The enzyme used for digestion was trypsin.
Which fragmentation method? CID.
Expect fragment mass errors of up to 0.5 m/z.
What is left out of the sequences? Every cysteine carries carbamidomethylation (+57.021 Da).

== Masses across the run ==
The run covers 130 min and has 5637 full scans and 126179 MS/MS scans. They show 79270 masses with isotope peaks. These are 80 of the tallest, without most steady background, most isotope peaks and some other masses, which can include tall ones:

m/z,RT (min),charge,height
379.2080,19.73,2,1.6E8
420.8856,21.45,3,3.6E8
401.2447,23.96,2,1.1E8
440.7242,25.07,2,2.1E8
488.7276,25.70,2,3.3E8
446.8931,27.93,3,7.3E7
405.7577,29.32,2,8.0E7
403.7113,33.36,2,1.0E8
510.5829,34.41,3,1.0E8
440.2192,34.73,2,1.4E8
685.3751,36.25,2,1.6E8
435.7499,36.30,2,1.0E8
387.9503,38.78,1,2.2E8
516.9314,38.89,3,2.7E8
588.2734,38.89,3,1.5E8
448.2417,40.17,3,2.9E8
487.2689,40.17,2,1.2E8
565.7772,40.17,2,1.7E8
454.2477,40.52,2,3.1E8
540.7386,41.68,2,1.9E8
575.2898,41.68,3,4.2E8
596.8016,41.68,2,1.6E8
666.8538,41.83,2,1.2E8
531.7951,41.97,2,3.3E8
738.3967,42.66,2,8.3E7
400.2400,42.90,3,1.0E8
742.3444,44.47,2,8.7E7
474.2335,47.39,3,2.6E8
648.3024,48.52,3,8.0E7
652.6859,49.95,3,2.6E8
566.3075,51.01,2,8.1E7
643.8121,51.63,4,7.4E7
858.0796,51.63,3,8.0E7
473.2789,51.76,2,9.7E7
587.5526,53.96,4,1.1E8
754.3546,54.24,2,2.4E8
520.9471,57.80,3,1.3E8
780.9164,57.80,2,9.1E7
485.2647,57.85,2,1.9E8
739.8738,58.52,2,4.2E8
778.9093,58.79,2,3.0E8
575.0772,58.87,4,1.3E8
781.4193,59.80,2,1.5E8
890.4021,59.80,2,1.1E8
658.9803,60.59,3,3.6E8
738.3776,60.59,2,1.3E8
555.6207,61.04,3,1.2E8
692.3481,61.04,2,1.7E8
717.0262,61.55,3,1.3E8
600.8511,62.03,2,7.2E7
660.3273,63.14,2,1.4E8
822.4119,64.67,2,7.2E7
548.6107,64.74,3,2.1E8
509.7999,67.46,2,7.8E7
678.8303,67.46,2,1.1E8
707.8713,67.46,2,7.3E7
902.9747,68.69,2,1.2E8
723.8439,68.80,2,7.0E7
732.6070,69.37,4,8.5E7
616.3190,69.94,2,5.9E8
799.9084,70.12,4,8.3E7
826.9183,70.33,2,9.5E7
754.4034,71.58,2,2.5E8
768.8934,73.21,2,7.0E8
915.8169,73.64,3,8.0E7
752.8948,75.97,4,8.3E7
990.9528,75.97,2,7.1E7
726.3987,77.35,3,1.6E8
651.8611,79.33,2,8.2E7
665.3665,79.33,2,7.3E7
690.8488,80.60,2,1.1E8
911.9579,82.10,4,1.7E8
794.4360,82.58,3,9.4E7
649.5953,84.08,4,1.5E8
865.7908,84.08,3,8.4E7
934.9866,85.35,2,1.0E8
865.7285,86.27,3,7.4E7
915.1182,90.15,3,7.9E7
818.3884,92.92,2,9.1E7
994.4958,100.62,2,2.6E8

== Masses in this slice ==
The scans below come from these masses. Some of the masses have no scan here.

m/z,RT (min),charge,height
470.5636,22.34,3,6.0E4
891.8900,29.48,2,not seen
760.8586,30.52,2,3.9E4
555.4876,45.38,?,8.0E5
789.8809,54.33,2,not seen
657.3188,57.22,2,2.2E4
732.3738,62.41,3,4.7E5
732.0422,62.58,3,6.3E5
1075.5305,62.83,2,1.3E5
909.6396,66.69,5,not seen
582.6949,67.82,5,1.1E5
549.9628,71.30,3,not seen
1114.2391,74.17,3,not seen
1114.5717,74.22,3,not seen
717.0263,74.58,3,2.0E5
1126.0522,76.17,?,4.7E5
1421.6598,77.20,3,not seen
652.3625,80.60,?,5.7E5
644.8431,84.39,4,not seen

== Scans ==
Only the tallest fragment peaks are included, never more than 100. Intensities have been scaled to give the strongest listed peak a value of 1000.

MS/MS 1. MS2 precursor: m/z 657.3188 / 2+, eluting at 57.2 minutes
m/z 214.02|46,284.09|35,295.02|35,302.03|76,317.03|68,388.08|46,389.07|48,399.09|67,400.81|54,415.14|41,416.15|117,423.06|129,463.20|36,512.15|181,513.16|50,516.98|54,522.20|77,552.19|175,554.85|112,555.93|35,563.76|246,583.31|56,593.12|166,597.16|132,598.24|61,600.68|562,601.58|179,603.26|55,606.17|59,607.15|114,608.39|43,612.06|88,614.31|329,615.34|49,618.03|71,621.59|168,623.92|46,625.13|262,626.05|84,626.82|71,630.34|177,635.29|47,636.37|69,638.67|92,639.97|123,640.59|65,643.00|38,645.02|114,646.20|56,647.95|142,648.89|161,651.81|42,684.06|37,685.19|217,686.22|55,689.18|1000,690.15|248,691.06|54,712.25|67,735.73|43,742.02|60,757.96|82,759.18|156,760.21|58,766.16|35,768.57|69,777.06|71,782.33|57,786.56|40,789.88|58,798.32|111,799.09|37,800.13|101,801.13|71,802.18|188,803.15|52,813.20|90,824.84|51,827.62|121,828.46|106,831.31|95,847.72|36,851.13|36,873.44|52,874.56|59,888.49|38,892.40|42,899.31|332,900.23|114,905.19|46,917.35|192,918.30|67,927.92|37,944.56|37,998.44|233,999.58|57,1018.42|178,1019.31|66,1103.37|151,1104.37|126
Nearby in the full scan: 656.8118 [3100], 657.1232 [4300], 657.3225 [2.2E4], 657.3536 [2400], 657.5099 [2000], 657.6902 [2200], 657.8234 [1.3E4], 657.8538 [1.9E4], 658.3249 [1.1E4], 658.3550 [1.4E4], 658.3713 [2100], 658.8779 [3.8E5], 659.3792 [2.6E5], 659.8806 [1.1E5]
Likeliest peptide: LPWDIPEQCR
Probability: 90%
Alternatives: none found
Annotation:
689.18: y5
600.68: y9^2
899.31: y7-18
625.13: b5
690.15: y5 iso1
917.35: y7
802.18: y6
512.15: b4
552.19: y8^2
1103.37: y8
1104.37: y8 iso1
607.15: b5-18
626.05: b5 iso1
317.03: y2-18
918.30: y7 iso1
803.15: y6 iso1
513.16: b4 iso1
463.20: y3

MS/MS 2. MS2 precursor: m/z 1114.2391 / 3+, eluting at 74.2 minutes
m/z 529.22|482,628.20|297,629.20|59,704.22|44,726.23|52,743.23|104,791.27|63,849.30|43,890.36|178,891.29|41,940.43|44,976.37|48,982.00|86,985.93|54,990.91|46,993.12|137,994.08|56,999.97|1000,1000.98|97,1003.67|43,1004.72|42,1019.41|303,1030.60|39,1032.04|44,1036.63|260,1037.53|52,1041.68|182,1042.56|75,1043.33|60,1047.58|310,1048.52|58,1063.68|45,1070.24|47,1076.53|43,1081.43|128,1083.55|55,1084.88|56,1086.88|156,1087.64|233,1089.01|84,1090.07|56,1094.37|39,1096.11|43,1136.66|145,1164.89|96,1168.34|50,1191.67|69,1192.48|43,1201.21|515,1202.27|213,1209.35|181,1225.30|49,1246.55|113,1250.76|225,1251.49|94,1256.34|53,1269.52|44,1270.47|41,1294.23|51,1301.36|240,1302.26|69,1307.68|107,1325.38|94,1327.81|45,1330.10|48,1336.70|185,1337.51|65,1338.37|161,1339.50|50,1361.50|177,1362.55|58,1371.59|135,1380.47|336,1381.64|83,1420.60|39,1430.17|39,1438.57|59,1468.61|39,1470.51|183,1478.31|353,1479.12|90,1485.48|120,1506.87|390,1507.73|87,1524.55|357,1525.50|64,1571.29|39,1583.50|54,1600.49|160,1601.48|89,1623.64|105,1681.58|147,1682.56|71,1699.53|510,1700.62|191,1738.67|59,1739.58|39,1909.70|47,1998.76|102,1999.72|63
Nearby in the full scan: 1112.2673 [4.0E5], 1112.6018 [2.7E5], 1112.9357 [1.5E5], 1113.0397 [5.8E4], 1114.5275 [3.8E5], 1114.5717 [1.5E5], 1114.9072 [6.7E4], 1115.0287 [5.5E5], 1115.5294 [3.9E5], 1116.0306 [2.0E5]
Likeliest peptide: VTQGPVSATVEVTSPTGFVQSHVLEDVSQSVR
Probability: 90%
Alternatives: none found
Annotation:
1201.21: y22^2
1506.87: y29^2
1478.31: y28^2
1380.47: y26^2
1047.58: y30^3
1036.63: y19^2
1301.36: y24^2
1250.76: y23^2
1336.70: y25^2
1041.68: y30-18^3 or a11
1086.88: y20^2
1136.66: y21^2
993.12: y18^2
1081.43: y31^3
1251.49: y11-17 or b13-18
1269.52: b13
940.43: b10
1270.47: b13 iso1

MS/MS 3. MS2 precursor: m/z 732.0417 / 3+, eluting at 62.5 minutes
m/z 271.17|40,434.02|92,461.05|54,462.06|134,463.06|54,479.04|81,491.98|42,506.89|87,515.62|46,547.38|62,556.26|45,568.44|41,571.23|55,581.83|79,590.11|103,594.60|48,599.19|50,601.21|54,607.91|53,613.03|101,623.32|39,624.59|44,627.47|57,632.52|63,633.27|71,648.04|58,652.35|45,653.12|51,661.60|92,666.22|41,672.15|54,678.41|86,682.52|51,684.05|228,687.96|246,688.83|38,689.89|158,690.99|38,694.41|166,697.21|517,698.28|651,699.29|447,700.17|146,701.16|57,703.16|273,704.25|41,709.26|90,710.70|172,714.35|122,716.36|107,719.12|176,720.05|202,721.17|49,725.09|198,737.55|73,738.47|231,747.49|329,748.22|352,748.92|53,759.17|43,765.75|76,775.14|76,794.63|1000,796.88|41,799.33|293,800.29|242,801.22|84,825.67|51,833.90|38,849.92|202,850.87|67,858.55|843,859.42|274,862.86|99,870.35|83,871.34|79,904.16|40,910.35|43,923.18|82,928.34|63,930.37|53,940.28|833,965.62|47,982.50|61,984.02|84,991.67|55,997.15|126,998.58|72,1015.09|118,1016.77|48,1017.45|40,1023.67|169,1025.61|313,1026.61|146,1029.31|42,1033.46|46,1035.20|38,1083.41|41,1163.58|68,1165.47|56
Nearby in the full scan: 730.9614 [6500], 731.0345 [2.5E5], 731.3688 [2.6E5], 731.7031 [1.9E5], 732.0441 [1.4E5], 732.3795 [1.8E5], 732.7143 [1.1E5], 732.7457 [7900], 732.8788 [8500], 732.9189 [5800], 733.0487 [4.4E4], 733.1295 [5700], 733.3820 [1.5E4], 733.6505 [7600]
Likeliest peptide: SGGNYQISYLENSAHLTIVK
Probability: 99%
Alternatives: none found
Annotation:
794.63: y14^2
858.55: y15^2
940.28: y16^2
698.28: b13-18^2
1025.61: y18^2
703.16: y19^3 or b7-17
710.70: y6
694.41: y12^2
997.15: y17^2
613.03: y11^2
479.04: b5
982.50: y9
1083.41: b10

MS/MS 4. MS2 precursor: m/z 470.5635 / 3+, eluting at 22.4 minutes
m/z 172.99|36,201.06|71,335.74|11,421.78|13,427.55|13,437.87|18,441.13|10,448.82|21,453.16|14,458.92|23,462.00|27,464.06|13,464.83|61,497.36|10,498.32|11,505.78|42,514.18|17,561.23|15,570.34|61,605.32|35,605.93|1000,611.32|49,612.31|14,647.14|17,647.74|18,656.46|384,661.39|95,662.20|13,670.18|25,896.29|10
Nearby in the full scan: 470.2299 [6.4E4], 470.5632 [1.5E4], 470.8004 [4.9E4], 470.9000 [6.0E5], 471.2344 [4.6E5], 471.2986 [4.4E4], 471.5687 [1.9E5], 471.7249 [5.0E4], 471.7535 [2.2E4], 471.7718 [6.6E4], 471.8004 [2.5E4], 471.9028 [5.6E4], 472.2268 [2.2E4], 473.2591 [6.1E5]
Likeliest peptide: AEAEGPGGGGGGLQPR
Probability: 90%
Alternatives: none found
Annotation:
201.06: b2
570.34: y5
464.83: precursor-18^3
172.99: a2
605.32: y14^2
670.18: y15^2

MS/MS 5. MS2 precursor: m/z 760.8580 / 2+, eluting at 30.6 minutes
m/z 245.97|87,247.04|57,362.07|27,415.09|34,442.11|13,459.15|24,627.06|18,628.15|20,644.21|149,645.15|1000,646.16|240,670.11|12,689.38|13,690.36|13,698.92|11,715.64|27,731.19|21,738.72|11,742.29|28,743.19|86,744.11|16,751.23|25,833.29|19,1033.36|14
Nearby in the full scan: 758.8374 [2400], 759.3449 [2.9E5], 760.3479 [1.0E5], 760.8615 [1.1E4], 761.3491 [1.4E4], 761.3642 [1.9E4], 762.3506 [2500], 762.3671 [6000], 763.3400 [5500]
Likeliest peptide: TEAGEAEAGTLESQK
Probability: 90%
Alternatives: none found
Annotation:
742.29: b8-17
362.07: y3
731.19: a8

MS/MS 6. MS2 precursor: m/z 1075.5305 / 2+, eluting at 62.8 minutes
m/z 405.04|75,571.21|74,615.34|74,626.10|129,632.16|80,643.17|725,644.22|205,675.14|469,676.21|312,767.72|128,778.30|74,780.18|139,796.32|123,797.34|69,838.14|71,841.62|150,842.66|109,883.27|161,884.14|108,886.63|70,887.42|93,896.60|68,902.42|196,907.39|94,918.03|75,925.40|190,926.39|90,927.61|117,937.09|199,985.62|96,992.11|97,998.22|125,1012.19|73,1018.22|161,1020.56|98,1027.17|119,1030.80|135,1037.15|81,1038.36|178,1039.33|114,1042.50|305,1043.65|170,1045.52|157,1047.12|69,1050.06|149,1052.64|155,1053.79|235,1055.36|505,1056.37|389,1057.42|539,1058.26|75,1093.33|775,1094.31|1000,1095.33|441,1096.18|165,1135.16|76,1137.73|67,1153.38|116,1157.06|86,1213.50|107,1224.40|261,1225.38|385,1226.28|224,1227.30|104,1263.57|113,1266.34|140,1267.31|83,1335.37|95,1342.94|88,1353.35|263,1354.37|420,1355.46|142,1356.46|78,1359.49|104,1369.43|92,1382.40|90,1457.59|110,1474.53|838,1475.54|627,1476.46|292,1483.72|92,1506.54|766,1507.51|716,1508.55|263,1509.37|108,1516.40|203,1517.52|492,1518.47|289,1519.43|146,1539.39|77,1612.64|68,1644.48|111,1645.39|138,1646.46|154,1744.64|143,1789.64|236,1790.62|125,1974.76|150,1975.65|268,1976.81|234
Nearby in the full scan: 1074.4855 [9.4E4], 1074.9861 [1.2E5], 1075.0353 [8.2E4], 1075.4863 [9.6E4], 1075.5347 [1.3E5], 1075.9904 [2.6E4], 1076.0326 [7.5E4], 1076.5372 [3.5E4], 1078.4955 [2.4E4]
Likeliest peptide: RGTGGVDTAAVGAVFDISNADR picked at isotope +1
Probability: 55%
Alternatives: RGTGGVDTAAVGAVFDISN[+0.9840]ADR, probability 25%; something unlisted, probability 20%
Annotation (top candidate):
1474.53: b16
1506.54: y15
643.17: b7
1507.51: y15 iso1
1475.54: b16 iso1
675.14: y6
1042.50: b12
644.22: b7 iso1
1043.65: b12 iso1
1974.76: b21
626.10: b7-17
1263.57: y12
1457.59: b16-17
1359.49: b15
632.16: y12^2
918.03: y19^2
615.34: a7

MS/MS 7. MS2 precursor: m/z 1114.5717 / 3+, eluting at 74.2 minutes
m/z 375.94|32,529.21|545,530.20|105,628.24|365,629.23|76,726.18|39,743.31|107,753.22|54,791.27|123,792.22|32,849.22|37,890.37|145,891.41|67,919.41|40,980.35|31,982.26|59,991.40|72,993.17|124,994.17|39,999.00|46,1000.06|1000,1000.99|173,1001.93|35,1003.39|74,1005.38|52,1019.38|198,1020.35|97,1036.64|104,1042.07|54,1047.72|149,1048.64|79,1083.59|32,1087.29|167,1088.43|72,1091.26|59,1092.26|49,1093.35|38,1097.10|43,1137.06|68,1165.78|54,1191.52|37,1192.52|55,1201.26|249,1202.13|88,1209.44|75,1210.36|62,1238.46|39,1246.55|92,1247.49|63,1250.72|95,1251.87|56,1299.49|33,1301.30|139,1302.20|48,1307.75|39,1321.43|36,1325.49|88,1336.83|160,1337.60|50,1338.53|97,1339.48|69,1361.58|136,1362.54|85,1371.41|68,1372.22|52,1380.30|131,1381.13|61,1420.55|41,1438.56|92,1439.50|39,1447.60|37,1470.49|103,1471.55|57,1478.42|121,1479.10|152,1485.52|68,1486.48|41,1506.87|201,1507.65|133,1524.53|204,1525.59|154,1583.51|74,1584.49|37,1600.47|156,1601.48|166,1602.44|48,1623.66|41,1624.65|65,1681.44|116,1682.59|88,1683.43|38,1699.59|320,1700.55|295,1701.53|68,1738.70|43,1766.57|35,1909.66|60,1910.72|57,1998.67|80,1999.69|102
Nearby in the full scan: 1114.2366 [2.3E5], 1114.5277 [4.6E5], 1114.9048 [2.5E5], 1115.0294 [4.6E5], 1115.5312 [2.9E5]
Likeliest peptide: VTQGPVSATVEVTSPTGFVQSHVLEDVSQSVR picked at isotope +1
Probability: 90%
Alternatives: none found
Annotation:
1201.26: y22^2
1506.87: y29^2
1087.29: y20^2
1336.83: y25^2
1047.72: y30^3
1301.30: y24^2
1380.30: y26^2
993.17: y18^2
1478.42: y28^2
1036.64: y19^2
1338.53: y12-17 or b14-18
1250.72: y23^2 or y11-18
919.41: y8

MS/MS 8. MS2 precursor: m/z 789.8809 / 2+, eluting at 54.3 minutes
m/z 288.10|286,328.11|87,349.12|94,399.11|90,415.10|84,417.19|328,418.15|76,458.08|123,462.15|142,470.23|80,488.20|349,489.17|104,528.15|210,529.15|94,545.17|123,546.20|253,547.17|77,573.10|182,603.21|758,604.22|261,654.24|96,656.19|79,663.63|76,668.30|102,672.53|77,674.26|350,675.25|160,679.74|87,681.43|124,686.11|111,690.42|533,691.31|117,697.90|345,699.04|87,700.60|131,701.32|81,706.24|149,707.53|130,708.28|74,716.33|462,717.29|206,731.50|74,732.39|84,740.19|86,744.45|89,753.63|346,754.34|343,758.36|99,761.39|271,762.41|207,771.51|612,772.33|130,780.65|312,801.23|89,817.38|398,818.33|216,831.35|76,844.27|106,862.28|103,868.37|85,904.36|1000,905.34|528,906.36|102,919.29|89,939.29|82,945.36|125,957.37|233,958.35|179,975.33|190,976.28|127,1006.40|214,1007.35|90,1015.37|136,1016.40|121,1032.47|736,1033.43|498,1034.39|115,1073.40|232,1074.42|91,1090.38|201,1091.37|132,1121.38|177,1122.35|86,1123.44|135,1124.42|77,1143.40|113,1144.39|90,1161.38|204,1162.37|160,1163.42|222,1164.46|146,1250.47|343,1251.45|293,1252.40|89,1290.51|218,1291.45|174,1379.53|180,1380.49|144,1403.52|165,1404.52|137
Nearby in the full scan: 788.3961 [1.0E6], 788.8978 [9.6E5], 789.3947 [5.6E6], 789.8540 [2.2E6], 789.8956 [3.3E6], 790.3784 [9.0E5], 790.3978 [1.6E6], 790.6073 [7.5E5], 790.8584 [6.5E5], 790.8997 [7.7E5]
Likeliest peptide: VVESMQSTLDAEIR picked at isotope +1
Probability: 75%
Alternatives: something unlisted, probability 25%
Annotation:
904.36: y8
603.21: y5
1032.47: y9
690.42: y12^2
905.34: y8 iso1
1033.43: y9 iso1
716.33: y6
817.38: y7
674.26: b6
488.20: y4
1250.47: y11
417.19: y3
780.65: precursor-18^2
1251.45: y11 iso1
288.10: y2
761.39: b7
604.22: y5 iso1
546.20: b5
957.37: b9-18
1073.40: b10-17
1163.42: y10
1290.51: b12
818.33: y7 iso1
528.15: b5-18
717.29: y6 iso1
1090.38: b10
975.33: b9
1379.53: y12
1291.45: b12 iso1
1403.52: b13
675.25: b6 iso1
1164.46: y10 iso1
1380.49: y12 iso1
1404.52: b13 iso1
1091.37: b10 iso1
976.28: b9 iso1
1143.40: b11-18
844.27: b8-18
489.17: y4 iso1
862.28: b8
529.15: b5-18 iso1
1074.42: b10-17 iso1
1144.39: b11-18 iso1
328.11: b3
415.10: b4
470.23: y4-18
656.19: b6-18
547.17: b5 iso1
418.15: y3 iso1

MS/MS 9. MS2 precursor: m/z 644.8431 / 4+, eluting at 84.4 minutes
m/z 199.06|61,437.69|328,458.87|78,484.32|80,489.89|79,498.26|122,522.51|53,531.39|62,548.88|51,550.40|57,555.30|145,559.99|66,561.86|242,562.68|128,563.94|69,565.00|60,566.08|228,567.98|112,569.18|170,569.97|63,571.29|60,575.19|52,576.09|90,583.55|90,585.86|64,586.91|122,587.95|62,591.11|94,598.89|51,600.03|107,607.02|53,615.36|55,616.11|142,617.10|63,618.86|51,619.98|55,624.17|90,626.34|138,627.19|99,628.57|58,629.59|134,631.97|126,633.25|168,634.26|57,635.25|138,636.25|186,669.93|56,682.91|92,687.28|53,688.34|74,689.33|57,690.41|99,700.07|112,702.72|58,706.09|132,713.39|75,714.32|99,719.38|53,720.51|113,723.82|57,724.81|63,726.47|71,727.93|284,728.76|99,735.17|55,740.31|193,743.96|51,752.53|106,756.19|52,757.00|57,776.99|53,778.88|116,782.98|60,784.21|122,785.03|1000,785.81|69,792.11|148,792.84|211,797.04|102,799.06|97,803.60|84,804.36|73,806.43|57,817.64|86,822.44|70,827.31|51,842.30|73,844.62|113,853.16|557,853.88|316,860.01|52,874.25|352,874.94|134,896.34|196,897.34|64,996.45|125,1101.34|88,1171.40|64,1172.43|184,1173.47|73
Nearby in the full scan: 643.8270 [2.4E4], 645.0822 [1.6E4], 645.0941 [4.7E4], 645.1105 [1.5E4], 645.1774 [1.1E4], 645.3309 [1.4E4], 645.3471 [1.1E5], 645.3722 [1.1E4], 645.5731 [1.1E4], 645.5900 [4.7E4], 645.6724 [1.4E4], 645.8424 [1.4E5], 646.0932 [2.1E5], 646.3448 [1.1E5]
Likeliest peptide: IDVEILRMKVQDQDLPNTPHSK
Probability: 99%
Alternatives: none found
Annotation:
785.03: b13^2
740.31: y13^2
1172.43: b20^2
569.18: y5
690.41: y12^2
822.44: b7-17

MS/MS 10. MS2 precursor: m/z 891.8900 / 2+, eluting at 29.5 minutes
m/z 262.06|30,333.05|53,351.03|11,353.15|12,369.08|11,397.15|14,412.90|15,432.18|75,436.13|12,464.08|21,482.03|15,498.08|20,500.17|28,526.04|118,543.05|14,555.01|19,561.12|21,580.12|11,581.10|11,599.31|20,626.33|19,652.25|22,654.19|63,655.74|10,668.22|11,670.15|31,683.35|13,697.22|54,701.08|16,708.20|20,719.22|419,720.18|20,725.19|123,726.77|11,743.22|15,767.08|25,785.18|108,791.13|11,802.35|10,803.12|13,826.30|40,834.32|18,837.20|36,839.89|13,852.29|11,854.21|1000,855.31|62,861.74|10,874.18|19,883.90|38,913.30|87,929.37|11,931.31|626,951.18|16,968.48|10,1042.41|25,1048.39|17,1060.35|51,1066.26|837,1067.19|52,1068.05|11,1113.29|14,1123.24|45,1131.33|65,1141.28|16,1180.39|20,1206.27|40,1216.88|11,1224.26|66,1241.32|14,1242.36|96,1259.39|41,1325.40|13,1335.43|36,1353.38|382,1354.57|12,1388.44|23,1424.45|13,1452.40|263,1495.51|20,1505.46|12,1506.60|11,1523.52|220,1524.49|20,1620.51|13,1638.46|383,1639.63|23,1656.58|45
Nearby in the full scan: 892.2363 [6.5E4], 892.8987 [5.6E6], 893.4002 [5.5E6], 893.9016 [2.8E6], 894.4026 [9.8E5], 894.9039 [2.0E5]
Likeliest peptide: no confident match

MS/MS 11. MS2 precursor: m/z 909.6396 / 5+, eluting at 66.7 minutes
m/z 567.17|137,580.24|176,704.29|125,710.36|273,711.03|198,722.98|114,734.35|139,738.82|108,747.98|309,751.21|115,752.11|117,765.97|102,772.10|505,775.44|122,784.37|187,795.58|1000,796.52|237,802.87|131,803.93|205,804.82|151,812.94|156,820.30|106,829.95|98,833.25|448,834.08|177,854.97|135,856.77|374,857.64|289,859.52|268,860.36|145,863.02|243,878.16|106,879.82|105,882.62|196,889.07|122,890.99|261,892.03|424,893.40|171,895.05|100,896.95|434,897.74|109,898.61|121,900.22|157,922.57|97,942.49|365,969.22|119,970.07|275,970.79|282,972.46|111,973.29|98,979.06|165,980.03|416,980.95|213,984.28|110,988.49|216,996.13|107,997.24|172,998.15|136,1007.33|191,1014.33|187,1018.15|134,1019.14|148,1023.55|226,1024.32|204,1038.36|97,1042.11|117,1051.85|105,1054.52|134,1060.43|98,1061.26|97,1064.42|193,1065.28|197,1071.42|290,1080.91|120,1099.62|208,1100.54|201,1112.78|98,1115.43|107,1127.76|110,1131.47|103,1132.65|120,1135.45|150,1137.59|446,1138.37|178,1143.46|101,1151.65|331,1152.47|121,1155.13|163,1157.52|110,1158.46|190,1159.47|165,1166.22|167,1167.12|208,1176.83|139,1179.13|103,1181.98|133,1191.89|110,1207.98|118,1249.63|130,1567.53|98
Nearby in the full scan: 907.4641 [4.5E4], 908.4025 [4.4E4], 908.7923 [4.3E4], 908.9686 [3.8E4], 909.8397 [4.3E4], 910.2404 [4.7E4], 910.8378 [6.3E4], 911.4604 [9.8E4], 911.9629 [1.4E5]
Likeliest peptide: RHEAFESDLAAHQ[+0.9840]DRVEHIAALAQELNELDYHEAASVNSR picked at isotope +1
Probability: 70%
Alternatives: RHEAFESDLAAHQDRVEHIAALAQ[+0.9840]ELNELDYHEAASVNSR picked at isotope +1, probability 15%; something unlisted, probability 15%
Annotation (top candidate):
772.10: b20^3
833.25: y8
1137.59: b30^3
834.08: y8 iso1
1249.63: b22^2
704.29: y7
1207.98: y22^2
972.46: b8
1157.52: b20^2

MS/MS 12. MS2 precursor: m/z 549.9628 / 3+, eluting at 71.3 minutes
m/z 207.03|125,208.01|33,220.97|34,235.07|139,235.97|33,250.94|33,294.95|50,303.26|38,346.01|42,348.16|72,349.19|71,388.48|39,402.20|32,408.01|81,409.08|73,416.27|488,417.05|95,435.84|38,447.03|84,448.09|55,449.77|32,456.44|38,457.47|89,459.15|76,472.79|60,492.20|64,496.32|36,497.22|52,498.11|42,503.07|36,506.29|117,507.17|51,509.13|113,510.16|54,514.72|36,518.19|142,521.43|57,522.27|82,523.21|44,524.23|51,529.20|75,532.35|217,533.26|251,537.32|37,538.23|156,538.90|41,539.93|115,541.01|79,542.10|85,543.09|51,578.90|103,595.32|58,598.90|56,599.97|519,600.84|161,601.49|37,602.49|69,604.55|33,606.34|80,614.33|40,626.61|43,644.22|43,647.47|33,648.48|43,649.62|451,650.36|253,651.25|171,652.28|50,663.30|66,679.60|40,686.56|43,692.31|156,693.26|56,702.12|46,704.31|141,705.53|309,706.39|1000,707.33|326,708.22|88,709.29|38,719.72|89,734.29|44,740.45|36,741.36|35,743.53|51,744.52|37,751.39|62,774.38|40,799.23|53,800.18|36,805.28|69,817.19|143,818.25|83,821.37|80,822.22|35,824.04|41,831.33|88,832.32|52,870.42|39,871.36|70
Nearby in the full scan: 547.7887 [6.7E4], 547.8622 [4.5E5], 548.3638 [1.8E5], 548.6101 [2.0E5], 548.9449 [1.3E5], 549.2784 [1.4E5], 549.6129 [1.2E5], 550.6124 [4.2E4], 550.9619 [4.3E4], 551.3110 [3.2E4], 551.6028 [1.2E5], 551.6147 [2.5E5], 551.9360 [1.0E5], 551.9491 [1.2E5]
Likeliest peptide: YTLNPDLPQFLQAK
Probability: 90%
Alternatives: none found
Annotation:
416.27: y7^2
692.31: y12^2
704.31: b6
578.90: y10^2
831.33: y7
606.34: y5
492.20: b4
832.32: y7 iso1

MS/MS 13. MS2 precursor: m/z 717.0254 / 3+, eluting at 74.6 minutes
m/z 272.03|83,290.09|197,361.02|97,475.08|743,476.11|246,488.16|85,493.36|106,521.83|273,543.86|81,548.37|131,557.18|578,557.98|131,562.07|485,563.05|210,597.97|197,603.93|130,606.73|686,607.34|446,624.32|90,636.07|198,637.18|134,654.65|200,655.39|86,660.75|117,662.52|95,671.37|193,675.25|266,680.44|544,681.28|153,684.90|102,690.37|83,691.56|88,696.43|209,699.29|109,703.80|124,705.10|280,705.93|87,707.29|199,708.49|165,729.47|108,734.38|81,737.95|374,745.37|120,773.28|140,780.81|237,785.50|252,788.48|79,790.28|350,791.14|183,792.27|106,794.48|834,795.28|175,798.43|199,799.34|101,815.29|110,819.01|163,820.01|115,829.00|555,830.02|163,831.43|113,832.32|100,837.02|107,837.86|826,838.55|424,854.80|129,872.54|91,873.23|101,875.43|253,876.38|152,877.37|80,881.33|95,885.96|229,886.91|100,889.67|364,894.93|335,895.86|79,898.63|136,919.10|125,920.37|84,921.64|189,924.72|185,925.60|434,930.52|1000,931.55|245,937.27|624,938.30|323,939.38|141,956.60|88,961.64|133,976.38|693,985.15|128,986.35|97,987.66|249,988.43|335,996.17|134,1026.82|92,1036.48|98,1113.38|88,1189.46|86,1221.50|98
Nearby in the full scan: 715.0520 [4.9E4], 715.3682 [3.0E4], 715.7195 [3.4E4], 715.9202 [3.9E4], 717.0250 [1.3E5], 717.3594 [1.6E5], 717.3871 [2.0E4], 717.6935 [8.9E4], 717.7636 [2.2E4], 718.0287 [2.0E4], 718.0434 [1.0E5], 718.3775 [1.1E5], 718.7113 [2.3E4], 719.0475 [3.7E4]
Likeliest peptide: RGTGGVDTAAVGAVFDISNADR
Probability: 99%
Alternatives: none found
Annotation:
930.52: b20^2
794.48: b17^2
837.86: b18^2
475.08: y4
606.73: b14^2
937.27: y8
557.18: b13^2
829.00: b18-18^2
680.44: b15^2
562.07: y5
737.95: b16^2
889.67: y18^2
790.28: y7
894.93: b19^2
938.30: y8 iso1
521.83: b12^2
675.25: y6
476.11: y4 iso1
563.05: y5 iso1
290.09: y2
791.14: y7 iso1
815.29: b9
493.36: b11^2
1036.48: y9
361.02: y3
1113.38: b13
272.03: y2-18

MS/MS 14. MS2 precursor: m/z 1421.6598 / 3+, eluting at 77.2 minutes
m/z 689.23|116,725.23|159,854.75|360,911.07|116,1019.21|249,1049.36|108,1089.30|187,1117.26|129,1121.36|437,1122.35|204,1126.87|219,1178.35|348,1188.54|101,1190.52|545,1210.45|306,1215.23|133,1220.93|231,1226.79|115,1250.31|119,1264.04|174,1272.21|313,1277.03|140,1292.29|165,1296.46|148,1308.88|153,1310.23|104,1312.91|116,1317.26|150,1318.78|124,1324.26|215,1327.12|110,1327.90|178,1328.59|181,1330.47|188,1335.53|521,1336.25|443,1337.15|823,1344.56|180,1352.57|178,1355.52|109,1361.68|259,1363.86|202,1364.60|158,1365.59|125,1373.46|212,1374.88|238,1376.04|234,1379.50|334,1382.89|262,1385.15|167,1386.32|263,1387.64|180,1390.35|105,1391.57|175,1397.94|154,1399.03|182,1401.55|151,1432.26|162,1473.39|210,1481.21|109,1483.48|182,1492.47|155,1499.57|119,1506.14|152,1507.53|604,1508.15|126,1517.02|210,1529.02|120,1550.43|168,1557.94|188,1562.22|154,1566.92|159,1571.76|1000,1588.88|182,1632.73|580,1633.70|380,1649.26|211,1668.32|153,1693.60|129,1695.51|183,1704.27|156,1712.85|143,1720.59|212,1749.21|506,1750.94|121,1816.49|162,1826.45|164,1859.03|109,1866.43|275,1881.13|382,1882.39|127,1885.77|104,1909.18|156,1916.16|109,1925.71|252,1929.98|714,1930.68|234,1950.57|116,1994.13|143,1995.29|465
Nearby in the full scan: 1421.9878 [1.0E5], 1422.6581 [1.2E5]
Likeliest peptide: VSVSVYREEERDEEEAEITEYEVLEEPEEYVVEEK
Probability: 90%
Alternatives: none found
Annotation:
1571.76: b26^2
1929.98: b32^2
1507.53: b25^2
1190.52: b20^2
1749.21: b29^2
1336.25: b22^2
1121.36: y9
854.75: b14^2
1178.35: b10 or y19^2
1379.50: y11
1272.21: b21^2
1210.45: y29^3
1386.32: b23^2
1019.21: b17^2
1720.59: y14
1122.35: y9 iso1
725.23: b12^2
1492.47: y12
1250.31: y10
1049.36: b9

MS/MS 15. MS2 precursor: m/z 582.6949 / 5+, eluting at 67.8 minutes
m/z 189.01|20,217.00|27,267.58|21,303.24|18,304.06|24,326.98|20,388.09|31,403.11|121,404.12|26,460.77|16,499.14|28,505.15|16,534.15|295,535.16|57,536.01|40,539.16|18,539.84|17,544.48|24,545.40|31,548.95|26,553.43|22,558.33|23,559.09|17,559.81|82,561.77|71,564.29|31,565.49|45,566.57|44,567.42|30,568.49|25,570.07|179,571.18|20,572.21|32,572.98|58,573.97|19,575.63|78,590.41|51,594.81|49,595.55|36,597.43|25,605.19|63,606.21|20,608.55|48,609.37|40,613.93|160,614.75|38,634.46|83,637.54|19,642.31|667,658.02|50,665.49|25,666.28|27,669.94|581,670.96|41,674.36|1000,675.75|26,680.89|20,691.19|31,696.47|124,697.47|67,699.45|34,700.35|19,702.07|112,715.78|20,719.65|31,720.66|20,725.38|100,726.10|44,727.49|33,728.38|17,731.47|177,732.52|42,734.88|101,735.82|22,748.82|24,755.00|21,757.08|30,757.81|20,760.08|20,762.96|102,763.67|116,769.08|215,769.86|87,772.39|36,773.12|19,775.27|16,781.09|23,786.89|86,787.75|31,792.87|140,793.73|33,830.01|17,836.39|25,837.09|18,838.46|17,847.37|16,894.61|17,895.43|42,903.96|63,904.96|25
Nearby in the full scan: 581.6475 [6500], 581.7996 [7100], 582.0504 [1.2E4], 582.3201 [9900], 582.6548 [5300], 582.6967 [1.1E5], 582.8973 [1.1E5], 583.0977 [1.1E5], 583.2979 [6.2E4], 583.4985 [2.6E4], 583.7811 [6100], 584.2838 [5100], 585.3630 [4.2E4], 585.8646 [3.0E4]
Likeliest peptide: DTQLHLDDALRGQDDLKEQLAMVER
Probability: 50%
Alternatives: DTQLHLDDAIRGQDDLKEQLAMVER, probability 50%
Annotation (top candidate):
534.15: y4
769.08: b20^3
731.47: b19^3
792.87: b21^3
696.47: y18^3
403.11: y3
734.88: y19^3
634.46: y16^3
605.19: y5
535.16: y4 iso1
217.00: b2
404.12: y3 iso1
304.06: y2
189.01: a2
606.21: y5 iso1

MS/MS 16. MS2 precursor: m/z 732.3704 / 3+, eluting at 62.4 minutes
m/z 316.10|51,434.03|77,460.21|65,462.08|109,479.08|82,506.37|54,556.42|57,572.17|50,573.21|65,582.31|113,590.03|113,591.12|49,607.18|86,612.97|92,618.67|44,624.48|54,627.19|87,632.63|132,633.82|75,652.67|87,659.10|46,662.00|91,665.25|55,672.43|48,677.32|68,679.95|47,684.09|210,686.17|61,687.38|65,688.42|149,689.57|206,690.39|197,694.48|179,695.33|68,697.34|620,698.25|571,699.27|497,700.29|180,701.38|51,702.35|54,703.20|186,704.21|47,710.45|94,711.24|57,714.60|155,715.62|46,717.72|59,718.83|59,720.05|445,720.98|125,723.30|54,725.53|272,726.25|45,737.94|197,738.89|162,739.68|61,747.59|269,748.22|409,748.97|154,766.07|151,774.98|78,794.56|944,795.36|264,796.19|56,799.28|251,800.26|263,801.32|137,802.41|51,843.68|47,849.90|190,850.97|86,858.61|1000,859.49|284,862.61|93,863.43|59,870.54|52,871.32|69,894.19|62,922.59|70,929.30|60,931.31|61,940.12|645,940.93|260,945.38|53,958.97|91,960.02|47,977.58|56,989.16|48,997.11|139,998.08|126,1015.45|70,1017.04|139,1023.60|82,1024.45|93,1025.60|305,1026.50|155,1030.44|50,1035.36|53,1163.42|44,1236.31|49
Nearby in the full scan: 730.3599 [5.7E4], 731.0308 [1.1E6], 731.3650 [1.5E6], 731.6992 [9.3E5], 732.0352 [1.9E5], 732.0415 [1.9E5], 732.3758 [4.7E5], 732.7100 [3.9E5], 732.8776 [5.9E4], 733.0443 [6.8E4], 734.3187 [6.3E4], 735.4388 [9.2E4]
Likeliest peptide: SGGNYQISYLENSAHLTIVK picked at isotope +1
Probability: 65%
Alternatives: SGGNYQ[+0.9840]ISYLENSAHLTIVK, probability 10%; SGGN[+0.9840]YQISYLENSAHLTIVK, probability 10%; something unlisted, probability 15%
Annotation (top candidate):
858.61: y15^2
794.56: y14^2
940.12: y16^2
720.05: b7
1025.60: y18^2
737.94: y13^2
703.20: y19^3 or b7-17
694.48: y12^2
997.11: y17^2
720.98: b7 iso1
462.08: b5-17
710.45: y6
1024.45: b19^2
612.97: y11^2
627.19: y16^3
607.18: b6
479.08: b5
460.21: y4
702.35: b7-18
316.10: b4

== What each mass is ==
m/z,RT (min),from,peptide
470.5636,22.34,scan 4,AEAEGPGGGGGGLQPR
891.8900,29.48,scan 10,unassigned
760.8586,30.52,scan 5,TEAGEAEAGTLESQK
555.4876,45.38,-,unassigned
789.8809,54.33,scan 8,VVESMQSTLDAEIR picked at isotope +1 (uncertain)
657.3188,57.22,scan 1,LPWDIPEQCR
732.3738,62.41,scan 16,SGGNYQISYLENSAHLTIVK picked at isotope +1 (modification uncertain)
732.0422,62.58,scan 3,SGGNYQISYLENSAHLTIVK
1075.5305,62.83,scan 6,RGTGGVDTAAVGAVFDISNADR picked at isotope +1 (uncertain)
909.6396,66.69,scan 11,RHEAFESDLAAHQ[+0.9840]DRVEHIAALAQELNELDYHEAASVNSR picked at isotope +1 (uncertain)
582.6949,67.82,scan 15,DTQLHLDDALRGQDDLKEQLAMVER (I or L uncertain)
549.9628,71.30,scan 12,YTLNPDLPQFLQAK
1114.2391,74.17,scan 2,VTQGPVSATVEVTSPTGFVQSHVLEDVSQSVR
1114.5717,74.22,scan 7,VTQGPVSATVEVTSPTGFVQSHVLEDVSQSVR picked at isotope +1
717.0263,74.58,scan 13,RGTGGVDTAAVGAVFDISNADR
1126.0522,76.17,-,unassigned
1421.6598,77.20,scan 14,VSVSVYREEERDEEEAEITEYEVLEEPEEYVVEEK
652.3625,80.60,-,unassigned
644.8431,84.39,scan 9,IDVEILRMKVQDQDLPNTPHSK